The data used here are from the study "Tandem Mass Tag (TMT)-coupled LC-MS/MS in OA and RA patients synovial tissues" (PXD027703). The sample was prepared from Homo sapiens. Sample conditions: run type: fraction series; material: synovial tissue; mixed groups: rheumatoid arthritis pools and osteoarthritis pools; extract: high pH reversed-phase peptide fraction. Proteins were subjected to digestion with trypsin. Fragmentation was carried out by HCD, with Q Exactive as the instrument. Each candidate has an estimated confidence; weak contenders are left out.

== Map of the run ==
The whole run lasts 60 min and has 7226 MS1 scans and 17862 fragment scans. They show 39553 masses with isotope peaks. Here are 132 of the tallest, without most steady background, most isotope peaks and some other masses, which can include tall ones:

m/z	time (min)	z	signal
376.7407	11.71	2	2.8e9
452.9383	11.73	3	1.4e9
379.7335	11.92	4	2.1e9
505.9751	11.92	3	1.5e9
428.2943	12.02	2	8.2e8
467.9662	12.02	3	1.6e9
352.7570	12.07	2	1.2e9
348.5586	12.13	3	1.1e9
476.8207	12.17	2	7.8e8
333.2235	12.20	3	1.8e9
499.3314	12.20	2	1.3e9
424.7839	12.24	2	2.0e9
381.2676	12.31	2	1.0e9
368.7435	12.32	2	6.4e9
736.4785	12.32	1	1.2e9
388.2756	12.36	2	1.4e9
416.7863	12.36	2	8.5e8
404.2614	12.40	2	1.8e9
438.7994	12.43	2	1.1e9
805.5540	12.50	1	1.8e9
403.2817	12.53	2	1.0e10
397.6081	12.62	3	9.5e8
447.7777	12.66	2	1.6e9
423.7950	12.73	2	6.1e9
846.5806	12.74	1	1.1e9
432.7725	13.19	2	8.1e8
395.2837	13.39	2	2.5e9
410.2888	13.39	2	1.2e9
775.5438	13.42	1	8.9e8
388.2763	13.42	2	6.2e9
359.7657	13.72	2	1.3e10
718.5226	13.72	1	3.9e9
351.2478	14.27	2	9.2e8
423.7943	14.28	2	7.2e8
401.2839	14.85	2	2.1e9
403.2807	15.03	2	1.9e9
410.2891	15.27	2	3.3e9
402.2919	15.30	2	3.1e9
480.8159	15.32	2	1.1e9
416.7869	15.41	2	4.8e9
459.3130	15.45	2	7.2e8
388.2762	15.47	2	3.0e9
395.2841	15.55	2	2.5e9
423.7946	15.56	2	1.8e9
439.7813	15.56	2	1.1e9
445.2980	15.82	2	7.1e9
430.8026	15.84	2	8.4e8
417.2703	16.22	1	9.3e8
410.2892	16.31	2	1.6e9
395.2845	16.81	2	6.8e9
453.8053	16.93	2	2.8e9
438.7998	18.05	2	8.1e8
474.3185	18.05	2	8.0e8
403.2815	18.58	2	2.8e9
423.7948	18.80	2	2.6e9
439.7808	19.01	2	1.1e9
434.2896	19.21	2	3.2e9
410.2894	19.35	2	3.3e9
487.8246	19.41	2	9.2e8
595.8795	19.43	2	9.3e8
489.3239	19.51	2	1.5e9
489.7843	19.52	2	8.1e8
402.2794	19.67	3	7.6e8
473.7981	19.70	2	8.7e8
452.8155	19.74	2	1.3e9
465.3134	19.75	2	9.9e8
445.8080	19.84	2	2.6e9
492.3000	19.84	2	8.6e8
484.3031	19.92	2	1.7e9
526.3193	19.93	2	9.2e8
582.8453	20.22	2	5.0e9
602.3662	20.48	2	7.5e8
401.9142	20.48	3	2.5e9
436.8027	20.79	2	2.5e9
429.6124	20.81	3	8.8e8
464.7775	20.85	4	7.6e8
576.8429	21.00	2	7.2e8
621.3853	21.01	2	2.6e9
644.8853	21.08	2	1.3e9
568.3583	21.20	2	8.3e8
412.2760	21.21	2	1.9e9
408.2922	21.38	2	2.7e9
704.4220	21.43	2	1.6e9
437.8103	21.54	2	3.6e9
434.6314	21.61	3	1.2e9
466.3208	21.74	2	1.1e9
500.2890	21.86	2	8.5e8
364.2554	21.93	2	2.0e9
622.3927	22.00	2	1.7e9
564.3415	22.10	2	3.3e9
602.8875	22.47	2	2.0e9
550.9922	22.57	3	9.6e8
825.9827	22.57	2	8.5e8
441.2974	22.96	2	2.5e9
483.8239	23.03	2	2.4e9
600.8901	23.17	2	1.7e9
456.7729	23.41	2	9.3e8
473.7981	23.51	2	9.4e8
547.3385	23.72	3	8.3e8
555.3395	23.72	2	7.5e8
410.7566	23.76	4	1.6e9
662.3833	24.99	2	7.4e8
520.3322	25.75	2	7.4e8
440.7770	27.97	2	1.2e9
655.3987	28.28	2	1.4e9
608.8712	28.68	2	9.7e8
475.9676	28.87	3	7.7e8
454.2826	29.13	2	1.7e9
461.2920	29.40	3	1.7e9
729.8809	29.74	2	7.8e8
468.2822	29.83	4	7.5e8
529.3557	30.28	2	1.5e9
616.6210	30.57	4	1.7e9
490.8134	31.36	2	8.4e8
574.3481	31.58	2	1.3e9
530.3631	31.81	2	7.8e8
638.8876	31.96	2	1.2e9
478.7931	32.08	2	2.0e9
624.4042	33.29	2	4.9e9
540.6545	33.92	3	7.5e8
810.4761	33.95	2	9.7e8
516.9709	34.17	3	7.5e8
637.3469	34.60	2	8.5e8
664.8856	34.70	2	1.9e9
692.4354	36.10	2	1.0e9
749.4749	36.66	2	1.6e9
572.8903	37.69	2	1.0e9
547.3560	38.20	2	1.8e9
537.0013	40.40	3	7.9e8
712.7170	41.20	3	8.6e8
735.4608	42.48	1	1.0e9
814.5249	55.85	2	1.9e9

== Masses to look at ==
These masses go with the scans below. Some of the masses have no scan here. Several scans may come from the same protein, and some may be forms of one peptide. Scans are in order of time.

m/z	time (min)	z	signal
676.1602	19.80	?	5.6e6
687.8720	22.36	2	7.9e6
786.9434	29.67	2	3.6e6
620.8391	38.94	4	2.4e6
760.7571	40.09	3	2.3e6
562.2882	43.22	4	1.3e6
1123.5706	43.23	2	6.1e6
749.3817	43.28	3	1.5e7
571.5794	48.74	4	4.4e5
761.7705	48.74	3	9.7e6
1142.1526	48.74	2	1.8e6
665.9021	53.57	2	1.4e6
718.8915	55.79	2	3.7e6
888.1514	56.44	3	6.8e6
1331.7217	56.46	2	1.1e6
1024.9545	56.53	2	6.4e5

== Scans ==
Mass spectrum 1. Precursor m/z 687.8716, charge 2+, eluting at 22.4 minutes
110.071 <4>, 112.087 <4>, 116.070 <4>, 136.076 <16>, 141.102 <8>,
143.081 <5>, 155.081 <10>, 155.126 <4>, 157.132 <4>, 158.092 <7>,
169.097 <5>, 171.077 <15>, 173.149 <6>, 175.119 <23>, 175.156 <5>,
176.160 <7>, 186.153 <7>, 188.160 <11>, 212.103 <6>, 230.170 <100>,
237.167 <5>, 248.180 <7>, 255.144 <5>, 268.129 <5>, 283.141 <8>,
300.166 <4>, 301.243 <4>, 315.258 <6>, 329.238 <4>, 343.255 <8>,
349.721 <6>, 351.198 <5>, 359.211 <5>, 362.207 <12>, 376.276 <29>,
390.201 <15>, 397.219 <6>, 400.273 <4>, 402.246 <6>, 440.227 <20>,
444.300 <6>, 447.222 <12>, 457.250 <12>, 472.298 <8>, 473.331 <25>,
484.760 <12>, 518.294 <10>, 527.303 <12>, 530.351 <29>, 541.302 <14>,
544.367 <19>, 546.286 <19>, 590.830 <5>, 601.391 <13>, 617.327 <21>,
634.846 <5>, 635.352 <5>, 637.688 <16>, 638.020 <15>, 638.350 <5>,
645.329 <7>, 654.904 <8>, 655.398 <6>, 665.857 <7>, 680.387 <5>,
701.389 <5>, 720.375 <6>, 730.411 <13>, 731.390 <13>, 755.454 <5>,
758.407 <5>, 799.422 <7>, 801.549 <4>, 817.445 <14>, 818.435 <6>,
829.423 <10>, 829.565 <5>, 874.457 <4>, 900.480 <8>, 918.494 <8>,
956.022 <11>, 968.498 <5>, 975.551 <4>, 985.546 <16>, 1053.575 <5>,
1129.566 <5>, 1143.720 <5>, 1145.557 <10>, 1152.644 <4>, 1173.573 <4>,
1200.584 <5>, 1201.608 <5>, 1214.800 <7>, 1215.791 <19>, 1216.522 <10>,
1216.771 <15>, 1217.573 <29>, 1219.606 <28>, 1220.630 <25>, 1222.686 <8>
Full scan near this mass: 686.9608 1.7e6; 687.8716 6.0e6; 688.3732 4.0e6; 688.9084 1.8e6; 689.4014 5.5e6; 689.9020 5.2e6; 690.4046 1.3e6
Peptide call: (tmt)-C(cam)GVALSTPGGAR
Assignment confidence: 99%
Protein: Scavenger receptor cysteine-rich type 1 protein M130 (CD163, Q86VB7)
Matched peaks: 112.087 is immonium R-NH3, 158.092 is y1-NH3+, 175.119 is y1+, 212.103 is PGG internal, 230.170 is cleaved tag, 283.141 is PGGA internal, 362.207 is a1+, 390.201 is b1+, 440.227 is y5-NH3+, 447.222 is b2+, 457.250 is y5+, 484.760 is y11-NH3++, 518.294 is a3+, 546.286 is b3+, 617.327 is b4+, 645.329 is y7+, 730.411 is b5+, 758.407 is y8+, 799.422 is b6-H2O+, 817.445 is b6+, 900.480 is b7-H2O+, 918.494 is b7+, 985.546 is y11+

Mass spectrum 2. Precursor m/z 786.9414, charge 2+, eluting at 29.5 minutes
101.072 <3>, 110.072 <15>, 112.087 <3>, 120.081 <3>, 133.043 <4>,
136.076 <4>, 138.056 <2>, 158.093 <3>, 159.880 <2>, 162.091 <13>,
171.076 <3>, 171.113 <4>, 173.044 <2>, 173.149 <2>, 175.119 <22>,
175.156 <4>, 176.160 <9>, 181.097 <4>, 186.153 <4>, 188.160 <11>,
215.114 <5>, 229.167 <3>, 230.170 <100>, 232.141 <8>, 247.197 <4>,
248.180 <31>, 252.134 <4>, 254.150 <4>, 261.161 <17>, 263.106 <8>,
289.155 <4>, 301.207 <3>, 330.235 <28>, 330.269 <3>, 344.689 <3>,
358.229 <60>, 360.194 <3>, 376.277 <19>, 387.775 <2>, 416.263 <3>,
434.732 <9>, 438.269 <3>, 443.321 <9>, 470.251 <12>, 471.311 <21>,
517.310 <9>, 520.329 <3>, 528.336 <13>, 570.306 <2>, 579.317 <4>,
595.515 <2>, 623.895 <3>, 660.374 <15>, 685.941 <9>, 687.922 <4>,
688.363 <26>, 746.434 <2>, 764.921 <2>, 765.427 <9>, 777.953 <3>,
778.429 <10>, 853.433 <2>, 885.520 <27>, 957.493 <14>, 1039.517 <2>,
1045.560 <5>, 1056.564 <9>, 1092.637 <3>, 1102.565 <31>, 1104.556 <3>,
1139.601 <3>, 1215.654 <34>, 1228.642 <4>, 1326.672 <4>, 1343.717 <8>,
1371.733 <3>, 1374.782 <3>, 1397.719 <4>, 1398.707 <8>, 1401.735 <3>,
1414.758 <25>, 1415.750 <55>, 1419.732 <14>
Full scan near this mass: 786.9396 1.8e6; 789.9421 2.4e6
Peptide call: (tmt)-QLGC(cam)PTAVTAIGR
Assignment confidence: 99%
Protein: Scavenger receptor cysteine-rich type 1 protein M130 (CD163, Q86VB7)
Matched peaks: 101.072 is immonium Q, 112.087 is immonium R-NH3, 133.043 is immonium C(cam), 158.093 is y1-NH3+, 175.119 is y1+, 215.114 is y2-NH3+, 230.170 is cleaved tag, 232.141 is y2+, 330.235 is a1+, 358.229 is b1+, 416.263 is y4+, 443.321 is a2+, 471.311 is b2+, 517.310 is y5+, 528.336 is b3+, 660.374 is a4+, 688.363 is b4+, 778.429 is p-NH3++, 885.520 is y9+, 957.493 is b7+, 1045.560 is y10+, 1056.564 is b8+, 1102.565 is y11+, 1139.601 is b9-H2O+, 1215.654 is y12+, 1228.642 is b10+

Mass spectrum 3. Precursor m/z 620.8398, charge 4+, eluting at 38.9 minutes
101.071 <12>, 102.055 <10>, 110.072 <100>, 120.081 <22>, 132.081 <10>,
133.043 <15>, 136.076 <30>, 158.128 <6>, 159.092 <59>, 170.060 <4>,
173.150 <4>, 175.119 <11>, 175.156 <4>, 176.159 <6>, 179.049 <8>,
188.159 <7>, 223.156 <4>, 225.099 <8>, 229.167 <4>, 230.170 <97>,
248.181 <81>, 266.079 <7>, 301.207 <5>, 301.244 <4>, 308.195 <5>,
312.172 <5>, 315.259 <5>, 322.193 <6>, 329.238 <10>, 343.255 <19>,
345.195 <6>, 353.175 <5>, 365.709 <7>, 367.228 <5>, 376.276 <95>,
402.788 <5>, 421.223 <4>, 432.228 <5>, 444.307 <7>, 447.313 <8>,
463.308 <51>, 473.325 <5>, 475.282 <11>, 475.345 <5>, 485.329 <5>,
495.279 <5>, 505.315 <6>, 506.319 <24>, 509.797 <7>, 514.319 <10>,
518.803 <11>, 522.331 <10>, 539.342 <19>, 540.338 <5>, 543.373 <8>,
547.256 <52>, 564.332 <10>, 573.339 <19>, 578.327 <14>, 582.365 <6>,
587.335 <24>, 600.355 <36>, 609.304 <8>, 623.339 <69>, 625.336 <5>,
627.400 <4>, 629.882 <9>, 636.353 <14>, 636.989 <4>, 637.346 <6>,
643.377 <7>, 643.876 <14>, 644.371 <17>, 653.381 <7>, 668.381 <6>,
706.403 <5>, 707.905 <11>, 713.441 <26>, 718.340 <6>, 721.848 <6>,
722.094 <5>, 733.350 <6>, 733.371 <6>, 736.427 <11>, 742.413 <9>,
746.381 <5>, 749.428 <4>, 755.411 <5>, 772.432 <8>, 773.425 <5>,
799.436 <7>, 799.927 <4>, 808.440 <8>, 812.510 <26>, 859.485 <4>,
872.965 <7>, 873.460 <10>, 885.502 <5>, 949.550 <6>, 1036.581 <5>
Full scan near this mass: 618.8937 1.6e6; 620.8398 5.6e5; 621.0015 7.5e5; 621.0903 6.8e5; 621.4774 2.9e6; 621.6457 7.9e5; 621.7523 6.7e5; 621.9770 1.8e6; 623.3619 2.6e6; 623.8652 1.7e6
Peptide call: (tmt)-ALADLVHSHIQSNELC(cam)SK(tmt)
Assignment confidence: 99%
Protein: Ferrochelatase, mitochondrial (FECH, P22830)
Matched peaks: 101.071 is immonium Q, 102.055 is immonium E, 110.072 is immonium H, 133.043 is immonium C(cam), 223.156 is y2-H2O++, 225.099 is HS internal, 230.170 is cleaved tag, 301.207 is b1+, 312.172 is y3++, 376.276 is y1+, 463.308 is y2+, 475.282 is b7++, 485.329 is b3+, 509.797 is b8-H2O++, 518.803 is b8++, 578.327 is b9-H2O++, 587.335 is b9++, 600.355 is b4+, 623.339 is y3+, 643.876 is b10++, 707.905 is b11++, 713.441 is b5+, 736.427 is y4+, 742.413 is b12-H2O++, 799.436 is b13-H2O++, 799.927 is b13-NH3++, 808.440 is b13++, 812.510 is b6+, 872.965 is b14++, 873.460 is b14++ isotope

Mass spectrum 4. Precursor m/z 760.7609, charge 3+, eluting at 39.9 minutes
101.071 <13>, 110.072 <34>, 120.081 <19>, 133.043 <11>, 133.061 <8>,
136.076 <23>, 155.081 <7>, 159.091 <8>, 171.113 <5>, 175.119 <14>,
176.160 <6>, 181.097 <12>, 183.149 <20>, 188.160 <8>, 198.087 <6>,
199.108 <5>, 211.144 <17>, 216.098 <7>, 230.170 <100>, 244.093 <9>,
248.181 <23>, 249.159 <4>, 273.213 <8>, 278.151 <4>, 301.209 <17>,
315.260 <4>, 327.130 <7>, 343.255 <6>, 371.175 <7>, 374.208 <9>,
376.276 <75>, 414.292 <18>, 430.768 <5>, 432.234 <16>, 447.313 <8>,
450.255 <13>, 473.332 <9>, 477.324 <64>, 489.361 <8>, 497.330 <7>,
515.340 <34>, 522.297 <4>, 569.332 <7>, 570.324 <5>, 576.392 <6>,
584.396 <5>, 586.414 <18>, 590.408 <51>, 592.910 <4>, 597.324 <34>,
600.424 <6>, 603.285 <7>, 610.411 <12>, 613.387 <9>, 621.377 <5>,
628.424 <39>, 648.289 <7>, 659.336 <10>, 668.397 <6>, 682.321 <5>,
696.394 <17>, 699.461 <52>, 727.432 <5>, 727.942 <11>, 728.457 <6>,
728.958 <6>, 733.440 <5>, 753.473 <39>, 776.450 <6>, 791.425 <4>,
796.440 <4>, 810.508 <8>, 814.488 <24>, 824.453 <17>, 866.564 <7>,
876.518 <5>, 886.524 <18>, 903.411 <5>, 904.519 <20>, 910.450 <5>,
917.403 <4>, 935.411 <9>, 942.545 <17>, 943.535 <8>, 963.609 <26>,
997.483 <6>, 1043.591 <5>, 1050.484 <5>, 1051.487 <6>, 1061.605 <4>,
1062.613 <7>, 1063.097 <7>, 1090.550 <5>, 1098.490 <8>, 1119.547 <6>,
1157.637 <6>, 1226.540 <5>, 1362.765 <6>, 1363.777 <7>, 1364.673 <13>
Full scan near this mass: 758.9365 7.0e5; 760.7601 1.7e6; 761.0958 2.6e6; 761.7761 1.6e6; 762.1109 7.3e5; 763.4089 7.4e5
Peptide call: (tmt)-AITIAN(deam)QTNC(cam)PLYITK(tmt)
Assignment confidence: 99%
Protein: Dihydropyrimidinase-related protein 2 (DPYSL2, Q16555)
Matched peaks: 101.071 is immonium Q, 133.043 is immonium C(cam), 136.076 is immonium Y, 230.170 is cleaved tag, 273.213 is a1+, 301.209 is b1+, 371.175 is C(cam)PL internal, 374.208 is PLY internal, 376.276 is y1+, 414.292 is b2+, 477.324 is y2+, 497.330 is b3-H2O+, 515.340 is b3+, 590.408 is y3+, 610.411 is b4-H2O+, 628.424 is b4+, 699.461 is b5+, 753.473 is y4+, 814.488 is b6+, 942.545 is b7+, 963.609 is y6+, 1043.591 is b8+, 1157.637 is b9+

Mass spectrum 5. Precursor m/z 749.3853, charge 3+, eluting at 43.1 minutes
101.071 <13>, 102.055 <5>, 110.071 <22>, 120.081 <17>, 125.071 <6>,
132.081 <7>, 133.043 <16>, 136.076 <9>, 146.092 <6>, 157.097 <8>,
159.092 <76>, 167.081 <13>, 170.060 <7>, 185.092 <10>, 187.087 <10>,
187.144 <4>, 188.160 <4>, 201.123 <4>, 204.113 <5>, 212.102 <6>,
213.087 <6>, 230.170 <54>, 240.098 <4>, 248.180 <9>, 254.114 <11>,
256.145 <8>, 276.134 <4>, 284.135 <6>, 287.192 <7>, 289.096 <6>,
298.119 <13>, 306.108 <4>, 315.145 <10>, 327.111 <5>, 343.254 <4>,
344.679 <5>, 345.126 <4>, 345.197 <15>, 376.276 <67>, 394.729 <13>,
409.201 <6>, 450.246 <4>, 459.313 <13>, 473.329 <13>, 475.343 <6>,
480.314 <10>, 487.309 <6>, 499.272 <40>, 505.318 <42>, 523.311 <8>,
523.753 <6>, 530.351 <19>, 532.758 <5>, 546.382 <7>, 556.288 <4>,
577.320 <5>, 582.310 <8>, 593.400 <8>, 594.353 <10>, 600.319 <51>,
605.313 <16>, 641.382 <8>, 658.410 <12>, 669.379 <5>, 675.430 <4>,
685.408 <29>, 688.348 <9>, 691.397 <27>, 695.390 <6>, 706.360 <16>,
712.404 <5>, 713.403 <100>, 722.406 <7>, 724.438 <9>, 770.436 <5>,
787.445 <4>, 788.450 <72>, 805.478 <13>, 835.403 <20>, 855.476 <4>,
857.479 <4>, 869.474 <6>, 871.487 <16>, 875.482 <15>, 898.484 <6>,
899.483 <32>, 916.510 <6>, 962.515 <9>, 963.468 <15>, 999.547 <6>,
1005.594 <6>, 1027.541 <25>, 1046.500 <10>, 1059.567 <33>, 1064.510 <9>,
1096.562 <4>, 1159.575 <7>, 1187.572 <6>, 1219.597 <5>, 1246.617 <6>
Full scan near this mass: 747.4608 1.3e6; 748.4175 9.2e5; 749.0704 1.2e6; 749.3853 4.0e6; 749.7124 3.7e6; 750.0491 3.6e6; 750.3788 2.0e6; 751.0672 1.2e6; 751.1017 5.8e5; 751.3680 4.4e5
Peptide call: (tmt)-GPDTLWQC(cam)PSSPWEK(tmt)
Assignment confidence: 99%
Protein: Scavenger receptor cysteine-rich type 1 protein M130 (CD163, Q86VB7)
Matched peaks: 101.071 is immonium Q, 102.055 is immonium E, 133.043 is immonium C(cam), 157.097 is PS-CO internal, 159.092 is immonium W, 167.081 is PS-H2O internal, 185.092 is PS internal, 213.087 is PD internal, 230.170 is cleaved tag, 287.192 is b1+, 289.096 is QC(cam) internal, 315.145 is WQ internal, 376.276 is y1+, 394.729 is y4++, 487.309 is y2-H2O+, 499.272 is b3+, 505.318 is y2+, 582.310 is b4-H2O+, 600.319 is b4+, 685.408 is a5+, 691.397 is y3+, 695.390 is b5-H2O+, 713.403 is b5+, 770.436 is y4-H2O+, 788.450 is y4+, 857.479 is y5-H2O+, 871.487 is a6+, 875.482 is y5+, 899.483 is b6+, 962.515 is y6+, 999.547 is a7+, 1027.541 is b7+, 1059.567 is y7+, 1159.575 is a8+, 1187.572 is b8+, 1219.597 is y8+

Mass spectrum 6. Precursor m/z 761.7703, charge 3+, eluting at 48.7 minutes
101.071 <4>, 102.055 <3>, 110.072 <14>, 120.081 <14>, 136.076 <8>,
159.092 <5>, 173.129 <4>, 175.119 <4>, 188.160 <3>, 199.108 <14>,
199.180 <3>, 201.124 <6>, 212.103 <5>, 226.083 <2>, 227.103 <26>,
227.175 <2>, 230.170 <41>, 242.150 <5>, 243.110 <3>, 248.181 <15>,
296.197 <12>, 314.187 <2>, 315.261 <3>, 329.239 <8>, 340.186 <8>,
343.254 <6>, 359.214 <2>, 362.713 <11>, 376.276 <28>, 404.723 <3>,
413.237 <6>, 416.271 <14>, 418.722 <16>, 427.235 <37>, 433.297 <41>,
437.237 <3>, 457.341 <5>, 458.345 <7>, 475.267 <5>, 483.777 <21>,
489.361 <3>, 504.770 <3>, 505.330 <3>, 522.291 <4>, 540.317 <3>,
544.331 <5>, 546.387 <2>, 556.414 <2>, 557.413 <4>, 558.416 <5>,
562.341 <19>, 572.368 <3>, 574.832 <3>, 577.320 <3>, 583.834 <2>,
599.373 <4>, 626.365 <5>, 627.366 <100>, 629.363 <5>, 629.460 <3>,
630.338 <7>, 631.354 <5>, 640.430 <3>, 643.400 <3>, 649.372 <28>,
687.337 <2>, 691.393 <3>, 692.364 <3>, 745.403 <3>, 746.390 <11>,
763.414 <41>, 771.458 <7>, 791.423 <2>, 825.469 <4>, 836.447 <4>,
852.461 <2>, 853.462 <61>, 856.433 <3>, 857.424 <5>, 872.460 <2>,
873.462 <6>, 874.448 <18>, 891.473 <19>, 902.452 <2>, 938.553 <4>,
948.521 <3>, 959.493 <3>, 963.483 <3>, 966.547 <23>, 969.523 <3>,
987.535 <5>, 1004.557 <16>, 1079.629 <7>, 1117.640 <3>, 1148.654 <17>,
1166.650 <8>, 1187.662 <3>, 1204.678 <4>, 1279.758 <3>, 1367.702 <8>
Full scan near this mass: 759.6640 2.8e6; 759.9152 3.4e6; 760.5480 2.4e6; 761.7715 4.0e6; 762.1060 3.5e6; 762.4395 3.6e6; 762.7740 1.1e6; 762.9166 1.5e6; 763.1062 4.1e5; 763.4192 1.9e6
Peptide call: (tmt)-VSPNPELLSLLQNSEGK(tmt)
Assignment confidence: 99%
Protein: Synaptopodin-2 (SYNPO2, Q9UMS6)
Matched peaks: 101.071 is immonium Q, 102.055 is immonium E, 173.129 is LS-CO internal, 199.108 is PE-CO internal, 199.180 is LL-CO internal, 201.124 is LS internal, 212.103 is PN internal, 227.103 is PE internal, 227.175 is LL internal, 230.170 is cleaved tag, 242.150 is LQ internal, 243.110 is QN internal, 329.239 is b1+, 340.186 is PEL internal, 376.276 is y1+, 416.271 is b2+, 433.297 is y2+, 437.237 is y6-H2O++, 544.331 is y3-H2O+, 562.341 is y3+, 599.373 is a4+, 627.366 is b4+, 649.372 is y4+, 745.403 is y5-H2O+, 746.390 is y5-NH3+, 763.414 is y5+, 825.469 is a6+, 853.462 is b6+, 873.462 is y6-H2O+, 874.448 is y6-NH3+, 891.473 is y6+, 938.553 is a7+, 966.547 is b7+, 969.523 is y16-NH3++, 987.535 is y7-NH3+, 1004.557 is y7+, 1079.629 is b8+, 1117.640 is y8+, 1148.654 is b9-H2O+, 1204.678 is y9+, 1279.758 is b10+

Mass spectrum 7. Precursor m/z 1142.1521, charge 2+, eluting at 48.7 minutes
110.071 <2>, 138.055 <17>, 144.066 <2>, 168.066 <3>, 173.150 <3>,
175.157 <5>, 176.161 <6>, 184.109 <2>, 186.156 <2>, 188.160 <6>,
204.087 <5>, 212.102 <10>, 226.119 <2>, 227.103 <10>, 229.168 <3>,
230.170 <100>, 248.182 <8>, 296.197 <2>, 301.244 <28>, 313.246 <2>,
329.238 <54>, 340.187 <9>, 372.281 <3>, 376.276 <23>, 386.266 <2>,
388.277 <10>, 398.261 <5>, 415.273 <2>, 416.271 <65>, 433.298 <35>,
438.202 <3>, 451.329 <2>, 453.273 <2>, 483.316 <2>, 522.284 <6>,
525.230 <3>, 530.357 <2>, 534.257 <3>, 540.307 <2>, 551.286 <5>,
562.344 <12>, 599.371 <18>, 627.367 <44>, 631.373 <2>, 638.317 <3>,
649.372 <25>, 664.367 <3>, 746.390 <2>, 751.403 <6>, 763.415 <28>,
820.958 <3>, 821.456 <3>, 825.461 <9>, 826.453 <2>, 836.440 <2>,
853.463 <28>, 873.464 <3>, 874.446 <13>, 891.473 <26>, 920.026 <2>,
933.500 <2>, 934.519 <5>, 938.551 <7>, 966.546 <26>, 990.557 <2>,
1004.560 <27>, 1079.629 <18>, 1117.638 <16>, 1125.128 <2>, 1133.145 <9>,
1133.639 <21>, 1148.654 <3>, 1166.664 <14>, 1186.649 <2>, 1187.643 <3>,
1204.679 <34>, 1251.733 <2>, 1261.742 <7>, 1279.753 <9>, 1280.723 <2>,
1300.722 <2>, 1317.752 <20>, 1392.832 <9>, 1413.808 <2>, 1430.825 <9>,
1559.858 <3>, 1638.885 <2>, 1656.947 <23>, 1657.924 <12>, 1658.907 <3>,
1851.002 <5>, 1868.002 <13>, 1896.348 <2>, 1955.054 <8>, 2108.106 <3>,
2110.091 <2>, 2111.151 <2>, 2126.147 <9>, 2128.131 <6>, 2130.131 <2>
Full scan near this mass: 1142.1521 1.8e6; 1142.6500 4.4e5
Same neutral mass as scan 6, in a different charge state and at about the same time. The peaks in common include that scan's y2+, y3+, y4+, y5+, y6+, y7+, y8+ and y9+.
Peptide call: (tmt)-VSPNPELLSLLQNSEGK(tmt)
Assignment confidence: 99%
Protein: Synaptopodin-2 (SYNPO2, Q9UMS6)
Matched peaks: 184.109 is PN-CO internal, 212.102 is PN internal, 227.103 is PE internal, 230.170 is cleaved tag, 301.244 is a1+, 329.238 is b1+, 340.187 is PEL internal, 376.276 is y1+, 388.277 is a2+, 398.261 is b2-H2O+, 416.271 is b2+, 433.298 is y2+, 438.202 is PNPE internal, 453.273 is PELL internal, 540.307 is PELLS internal, 551.286 is PNPEL internal, 562.344 is y3+, 599.371 is a4+, 627.367 is b4+, 649.372 is y4+, 664.367 is PNPELL internal, 746.390 is y5-NH3+, 763.415 is y5+, 836.440 is b6-NH3+, 853.463 is b6+, 873.464 is y6-H2O+, 874.446 is y6-NH3+, 891.473 is y6+, 934.519 is y15++, 938.551 is a7+, 966.546 is b7+, 1004.560 is y7+, 1079.629 is b8+, 1117.638 is y8+, 1133.145 is p-H2O++, 1133.639 is p-NH3++, 1148.654 is b9-H2O+, 1166.664 is b9+, 1187.643 is y9-NH3+, 1204.679 is y9+, 1261.742 is b10-H2O+, 1279.753 is b10+, 1300.722 is y10-NH3+, 1317.752 is y10+, 1392.832 is b11+, 1413.808 is y11-NH3+, 1656.947 is y13+, 1851.002 is b15+, 1955.054 is y16+

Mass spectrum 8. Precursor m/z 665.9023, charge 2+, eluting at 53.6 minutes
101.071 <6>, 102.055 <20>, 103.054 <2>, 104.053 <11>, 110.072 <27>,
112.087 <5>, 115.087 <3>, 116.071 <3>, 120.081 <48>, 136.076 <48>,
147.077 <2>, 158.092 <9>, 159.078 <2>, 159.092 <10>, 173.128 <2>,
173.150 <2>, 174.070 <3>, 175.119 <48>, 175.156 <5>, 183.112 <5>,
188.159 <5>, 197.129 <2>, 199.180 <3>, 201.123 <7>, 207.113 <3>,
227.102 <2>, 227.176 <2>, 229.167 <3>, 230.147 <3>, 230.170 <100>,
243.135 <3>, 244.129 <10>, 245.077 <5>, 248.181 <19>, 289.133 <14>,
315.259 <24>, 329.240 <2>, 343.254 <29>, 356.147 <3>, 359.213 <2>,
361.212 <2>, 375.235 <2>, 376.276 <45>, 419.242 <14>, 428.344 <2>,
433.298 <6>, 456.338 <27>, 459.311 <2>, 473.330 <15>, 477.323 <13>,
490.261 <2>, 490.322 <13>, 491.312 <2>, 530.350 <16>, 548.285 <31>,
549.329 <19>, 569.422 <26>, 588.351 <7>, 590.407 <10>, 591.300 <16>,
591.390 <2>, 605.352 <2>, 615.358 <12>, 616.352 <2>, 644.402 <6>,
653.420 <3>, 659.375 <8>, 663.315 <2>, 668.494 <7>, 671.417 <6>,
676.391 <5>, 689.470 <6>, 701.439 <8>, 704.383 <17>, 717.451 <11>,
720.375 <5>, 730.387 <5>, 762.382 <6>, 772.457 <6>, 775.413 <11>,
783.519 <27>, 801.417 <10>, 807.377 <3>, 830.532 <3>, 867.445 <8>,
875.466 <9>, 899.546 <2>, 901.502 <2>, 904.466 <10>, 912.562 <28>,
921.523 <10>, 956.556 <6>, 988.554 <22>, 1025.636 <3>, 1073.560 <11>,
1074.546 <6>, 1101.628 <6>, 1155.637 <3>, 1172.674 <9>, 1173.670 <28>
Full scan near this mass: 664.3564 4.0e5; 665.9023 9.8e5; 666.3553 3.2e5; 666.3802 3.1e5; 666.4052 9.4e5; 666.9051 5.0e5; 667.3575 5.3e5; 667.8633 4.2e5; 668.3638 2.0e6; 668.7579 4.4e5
Peptide call: (tmt)-LIIVASQAMR
Assignment confidence: 90%
Protein: General transcription factor 3C polypeptide 1 (GTF3C1, Q12789)
Matched peaks: 101.071 is immonium Q, 104.053 is immonium M, 112.087 is immonium R-NH3, 158.092 is y1-NH3+, 175.119 is y1+, 230.170 is cleaved tag, 289.133 is y2-NH3+, 315.259 is a1+, 343.254 is b1+, 428.344 is a2+, 456.338 is b2+, 569.422 is b3+, 663.315 is y6+, 668.494 is b4+, 762.382 is y7+, 875.466 is y8+, 988.554 is y9+, 1025.636 is b8+

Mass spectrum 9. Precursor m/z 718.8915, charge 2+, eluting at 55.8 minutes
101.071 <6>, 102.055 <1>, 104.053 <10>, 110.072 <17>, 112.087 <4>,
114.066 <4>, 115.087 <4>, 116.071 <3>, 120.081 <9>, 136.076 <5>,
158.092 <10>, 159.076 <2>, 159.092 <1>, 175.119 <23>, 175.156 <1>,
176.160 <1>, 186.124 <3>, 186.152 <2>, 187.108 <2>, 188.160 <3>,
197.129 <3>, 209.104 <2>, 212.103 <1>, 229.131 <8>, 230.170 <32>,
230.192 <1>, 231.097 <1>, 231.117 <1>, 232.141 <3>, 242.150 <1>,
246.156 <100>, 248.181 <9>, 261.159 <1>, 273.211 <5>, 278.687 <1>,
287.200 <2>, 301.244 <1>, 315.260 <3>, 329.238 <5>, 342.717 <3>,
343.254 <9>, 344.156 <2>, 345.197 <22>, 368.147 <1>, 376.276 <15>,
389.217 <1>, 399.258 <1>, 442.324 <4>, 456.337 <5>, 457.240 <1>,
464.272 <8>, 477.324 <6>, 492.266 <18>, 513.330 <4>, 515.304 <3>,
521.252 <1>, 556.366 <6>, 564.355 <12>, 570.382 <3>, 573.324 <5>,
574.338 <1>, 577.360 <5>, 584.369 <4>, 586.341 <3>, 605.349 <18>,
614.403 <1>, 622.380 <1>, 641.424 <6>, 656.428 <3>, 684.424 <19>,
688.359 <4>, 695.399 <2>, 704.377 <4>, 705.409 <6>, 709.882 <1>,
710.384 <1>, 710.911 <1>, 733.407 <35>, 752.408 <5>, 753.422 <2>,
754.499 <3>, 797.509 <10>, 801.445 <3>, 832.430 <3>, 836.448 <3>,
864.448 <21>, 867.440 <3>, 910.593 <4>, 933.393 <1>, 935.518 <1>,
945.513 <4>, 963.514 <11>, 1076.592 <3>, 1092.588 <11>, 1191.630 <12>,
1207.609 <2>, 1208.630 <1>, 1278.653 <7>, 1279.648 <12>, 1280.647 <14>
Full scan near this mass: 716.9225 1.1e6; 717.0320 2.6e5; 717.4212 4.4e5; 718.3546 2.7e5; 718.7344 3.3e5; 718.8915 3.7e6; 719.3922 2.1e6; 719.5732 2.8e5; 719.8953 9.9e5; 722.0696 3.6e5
Peptide call: (tmt)-DFLQMVLDAR
Assignment confidence: 99%
Protein: Thromboxane-A synthase (TBXAS1, P24557)
Matched peaks: 101.071 is immonium Q, 104.053 is immonium M, 112.087 is immonium R-NH3, 120.081 is immonium F, 158.092 is y1-NH3+, 175.119 is y1+, 229.131 is y2-NH3+, 230.170 is cleaved tag, 231.117 is MV internal, 242.150 is LQ internal, 246.156 is y2+, 261.159 is FL internal, 344.156 is y3-NH3+, 345.197 is b1+, 389.217 is FLQ internal, 457.240 is y4-NH3+, 464.272 is a2+, 492.266 is b2+, 577.360 is a3+, 605.349 is b3+, 704.377 is y6+, 705.409 is a4+, 709.882 is p-H2O++, 710.384 is p-NH3++, 733.407 is b4+, 832.430 is y7+, 836.448 is a5+, 864.448 is b5+, 935.518 is a6+, 945.513 is y8+, 963.514 is b6+, 1076.592 is b7+, 1092.588 is y9+, 1191.630 is b8+

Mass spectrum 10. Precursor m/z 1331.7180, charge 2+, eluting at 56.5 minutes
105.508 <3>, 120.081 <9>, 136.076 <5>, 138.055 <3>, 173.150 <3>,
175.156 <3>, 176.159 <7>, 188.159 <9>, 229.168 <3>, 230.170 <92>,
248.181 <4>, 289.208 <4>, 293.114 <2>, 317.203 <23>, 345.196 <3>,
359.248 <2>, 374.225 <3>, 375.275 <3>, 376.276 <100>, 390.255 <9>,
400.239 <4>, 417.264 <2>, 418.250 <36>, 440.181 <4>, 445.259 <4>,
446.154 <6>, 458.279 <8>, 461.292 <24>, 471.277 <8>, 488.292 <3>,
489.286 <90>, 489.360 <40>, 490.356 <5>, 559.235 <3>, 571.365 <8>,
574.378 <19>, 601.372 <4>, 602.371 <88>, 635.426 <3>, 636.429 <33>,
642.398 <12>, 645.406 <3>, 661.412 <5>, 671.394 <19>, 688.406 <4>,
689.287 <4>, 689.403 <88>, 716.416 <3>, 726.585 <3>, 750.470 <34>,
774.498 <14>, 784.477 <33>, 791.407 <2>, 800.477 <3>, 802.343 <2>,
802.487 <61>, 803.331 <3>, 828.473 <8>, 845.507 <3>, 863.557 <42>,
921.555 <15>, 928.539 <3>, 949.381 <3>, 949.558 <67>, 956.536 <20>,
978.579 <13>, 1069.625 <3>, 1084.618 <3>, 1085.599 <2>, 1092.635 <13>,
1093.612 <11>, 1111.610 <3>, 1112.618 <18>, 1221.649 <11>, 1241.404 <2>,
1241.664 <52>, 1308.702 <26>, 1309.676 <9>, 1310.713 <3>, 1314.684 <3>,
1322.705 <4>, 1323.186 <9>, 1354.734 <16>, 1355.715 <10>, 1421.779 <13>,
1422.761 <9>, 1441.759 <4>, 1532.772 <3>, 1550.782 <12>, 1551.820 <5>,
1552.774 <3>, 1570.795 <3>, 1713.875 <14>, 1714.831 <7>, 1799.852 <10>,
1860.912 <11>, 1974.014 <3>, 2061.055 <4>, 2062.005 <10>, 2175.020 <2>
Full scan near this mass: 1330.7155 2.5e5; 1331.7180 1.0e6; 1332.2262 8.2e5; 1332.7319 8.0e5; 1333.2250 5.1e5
Peptide call: (tmt)-STAISLFYELSENDLNFIK(tmt)
Assignment confidence: 99%
Protein: Elongation factor 2 (EEF2, P13639)
Matched peaks: 120.081 is immonium F, 136.076 is immonium Y, 230.170 is cleaved tag, 289.208 is a1+, 293.114 is YE internal, 317.203 is b1+, 359.248 is y1-NH3+, 376.276 is y1+, 390.255 is a2+, 400.239 is b2-H2O+, 418.250 is b2+, 440.181 is FYE internal, 446.154 is SEND internal, 461.292 is a3+, 471.277 is b3-H2O+, 489.286 is b3+, 489.360 is y2+, 574.378 is a4+, 602.371 is b4+, 636.429 is y3+, 661.412 is a5+, 671.394 is b5-H2O+, 689.403 is b5+, 750.470 is y4+, 784.477 is b6-H2O+, 802.487 is b6+, 863.557 is y5+, 921.555 is a7+, 949.558 is b7+, 978.579 is y6+, 1084.618 is a8+, 1092.635 is y7+, 1112.618 is b8+, 1221.649 is y8+, 1241.664 is b9+, 1308.702 is y9+, 1322.705 is p-H2O++, 1354.734 is b10+, 1421.779 is y10+, 1441.759 is b11+, 1713.875 is y12+, 1974.014 is y14+, 2061.055 is y15+

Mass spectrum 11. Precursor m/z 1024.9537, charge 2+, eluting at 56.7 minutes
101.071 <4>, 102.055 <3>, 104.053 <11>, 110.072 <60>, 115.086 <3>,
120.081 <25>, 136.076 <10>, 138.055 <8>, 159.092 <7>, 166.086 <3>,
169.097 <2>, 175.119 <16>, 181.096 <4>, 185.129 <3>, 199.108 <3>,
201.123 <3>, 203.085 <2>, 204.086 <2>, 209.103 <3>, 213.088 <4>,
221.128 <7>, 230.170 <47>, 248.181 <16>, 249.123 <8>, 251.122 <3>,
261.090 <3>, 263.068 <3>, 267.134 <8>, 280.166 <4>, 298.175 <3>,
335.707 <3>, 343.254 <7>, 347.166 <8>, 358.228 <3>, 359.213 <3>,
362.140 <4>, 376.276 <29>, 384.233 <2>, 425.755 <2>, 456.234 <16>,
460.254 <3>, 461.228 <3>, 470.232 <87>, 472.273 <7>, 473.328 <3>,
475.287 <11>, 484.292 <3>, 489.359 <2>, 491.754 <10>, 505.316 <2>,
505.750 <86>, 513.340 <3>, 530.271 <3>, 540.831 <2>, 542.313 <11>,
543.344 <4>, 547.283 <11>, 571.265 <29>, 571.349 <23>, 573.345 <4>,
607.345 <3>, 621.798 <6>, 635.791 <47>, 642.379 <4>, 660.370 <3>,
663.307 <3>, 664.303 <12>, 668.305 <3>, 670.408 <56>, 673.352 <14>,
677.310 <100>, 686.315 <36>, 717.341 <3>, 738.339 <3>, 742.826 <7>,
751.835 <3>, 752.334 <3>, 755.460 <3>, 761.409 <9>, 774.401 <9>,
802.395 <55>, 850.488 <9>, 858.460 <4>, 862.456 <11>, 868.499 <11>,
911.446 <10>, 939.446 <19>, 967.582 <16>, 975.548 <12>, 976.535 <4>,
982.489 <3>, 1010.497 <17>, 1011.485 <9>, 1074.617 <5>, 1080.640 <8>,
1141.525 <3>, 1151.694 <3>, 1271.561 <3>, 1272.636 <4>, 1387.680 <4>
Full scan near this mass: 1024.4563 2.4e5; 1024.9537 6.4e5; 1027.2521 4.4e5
Peptide call: no peptide assigned

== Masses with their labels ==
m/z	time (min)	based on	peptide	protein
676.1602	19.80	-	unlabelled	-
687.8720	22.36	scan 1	(tmt)-C(cam)GVALSTPGGAR	CD163
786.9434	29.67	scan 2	(tmt)-QLGC(cam)PTAVTAIGR	CD163
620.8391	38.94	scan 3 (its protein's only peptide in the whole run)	(tmt)-ALADLVHSHIQSNELC(cam)SK(tmt)	FECH (rests on one peptide)
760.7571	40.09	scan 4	(tmt)-AITIAN(deam)QTNC(cam)PLYITK(tmt)	DPYSL2
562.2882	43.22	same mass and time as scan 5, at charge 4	(tmt)-GPDTLWQC(cam)PSSPWEK(tmt)	CD163
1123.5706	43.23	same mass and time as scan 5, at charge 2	(tmt)-GPDTLWQC(cam)PSSPWEK(tmt)	CD163
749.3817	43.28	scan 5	(tmt)-GPDTLWQC(cam)PSSPWEK(tmt)	CD163
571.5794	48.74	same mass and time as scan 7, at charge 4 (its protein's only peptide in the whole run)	(tmt)-VSPNPELLSLLQNSEGK(tmt)	SYNPO2 (rests on one peptide)
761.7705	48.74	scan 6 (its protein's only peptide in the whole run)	(tmt)-VSPNPELLSLLQNSEGK(tmt)	SYNPO2 (rests on one peptide)
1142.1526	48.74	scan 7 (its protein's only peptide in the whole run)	(tmt)-VSPNPELLSLLQNSEGK(tmt)	SYNPO2 (rests on one peptide)
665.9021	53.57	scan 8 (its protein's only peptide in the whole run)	(tmt)-LIIVASQAMR	GTF3C1 (rests on one peptide)
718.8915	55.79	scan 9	(tmt)-DFLQMVLDAR	TBXAS1
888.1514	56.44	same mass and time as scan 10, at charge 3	(tmt)-STAISLFYELSENDLNFIK(tmt)	EEF2
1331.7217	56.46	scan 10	(tmt)-STAISLFYELSENDLNFIK(tmt)	EEF2
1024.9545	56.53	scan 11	unlabelled	-

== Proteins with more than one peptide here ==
- Scans 1, 2 and 5: 3 peptides of Scavenger receptor cysteine-rich type 1 protein M130 (CD163, Q86VB7). These scans cover residues 306-318, 626-637 and 898-912 of its 1156 residues.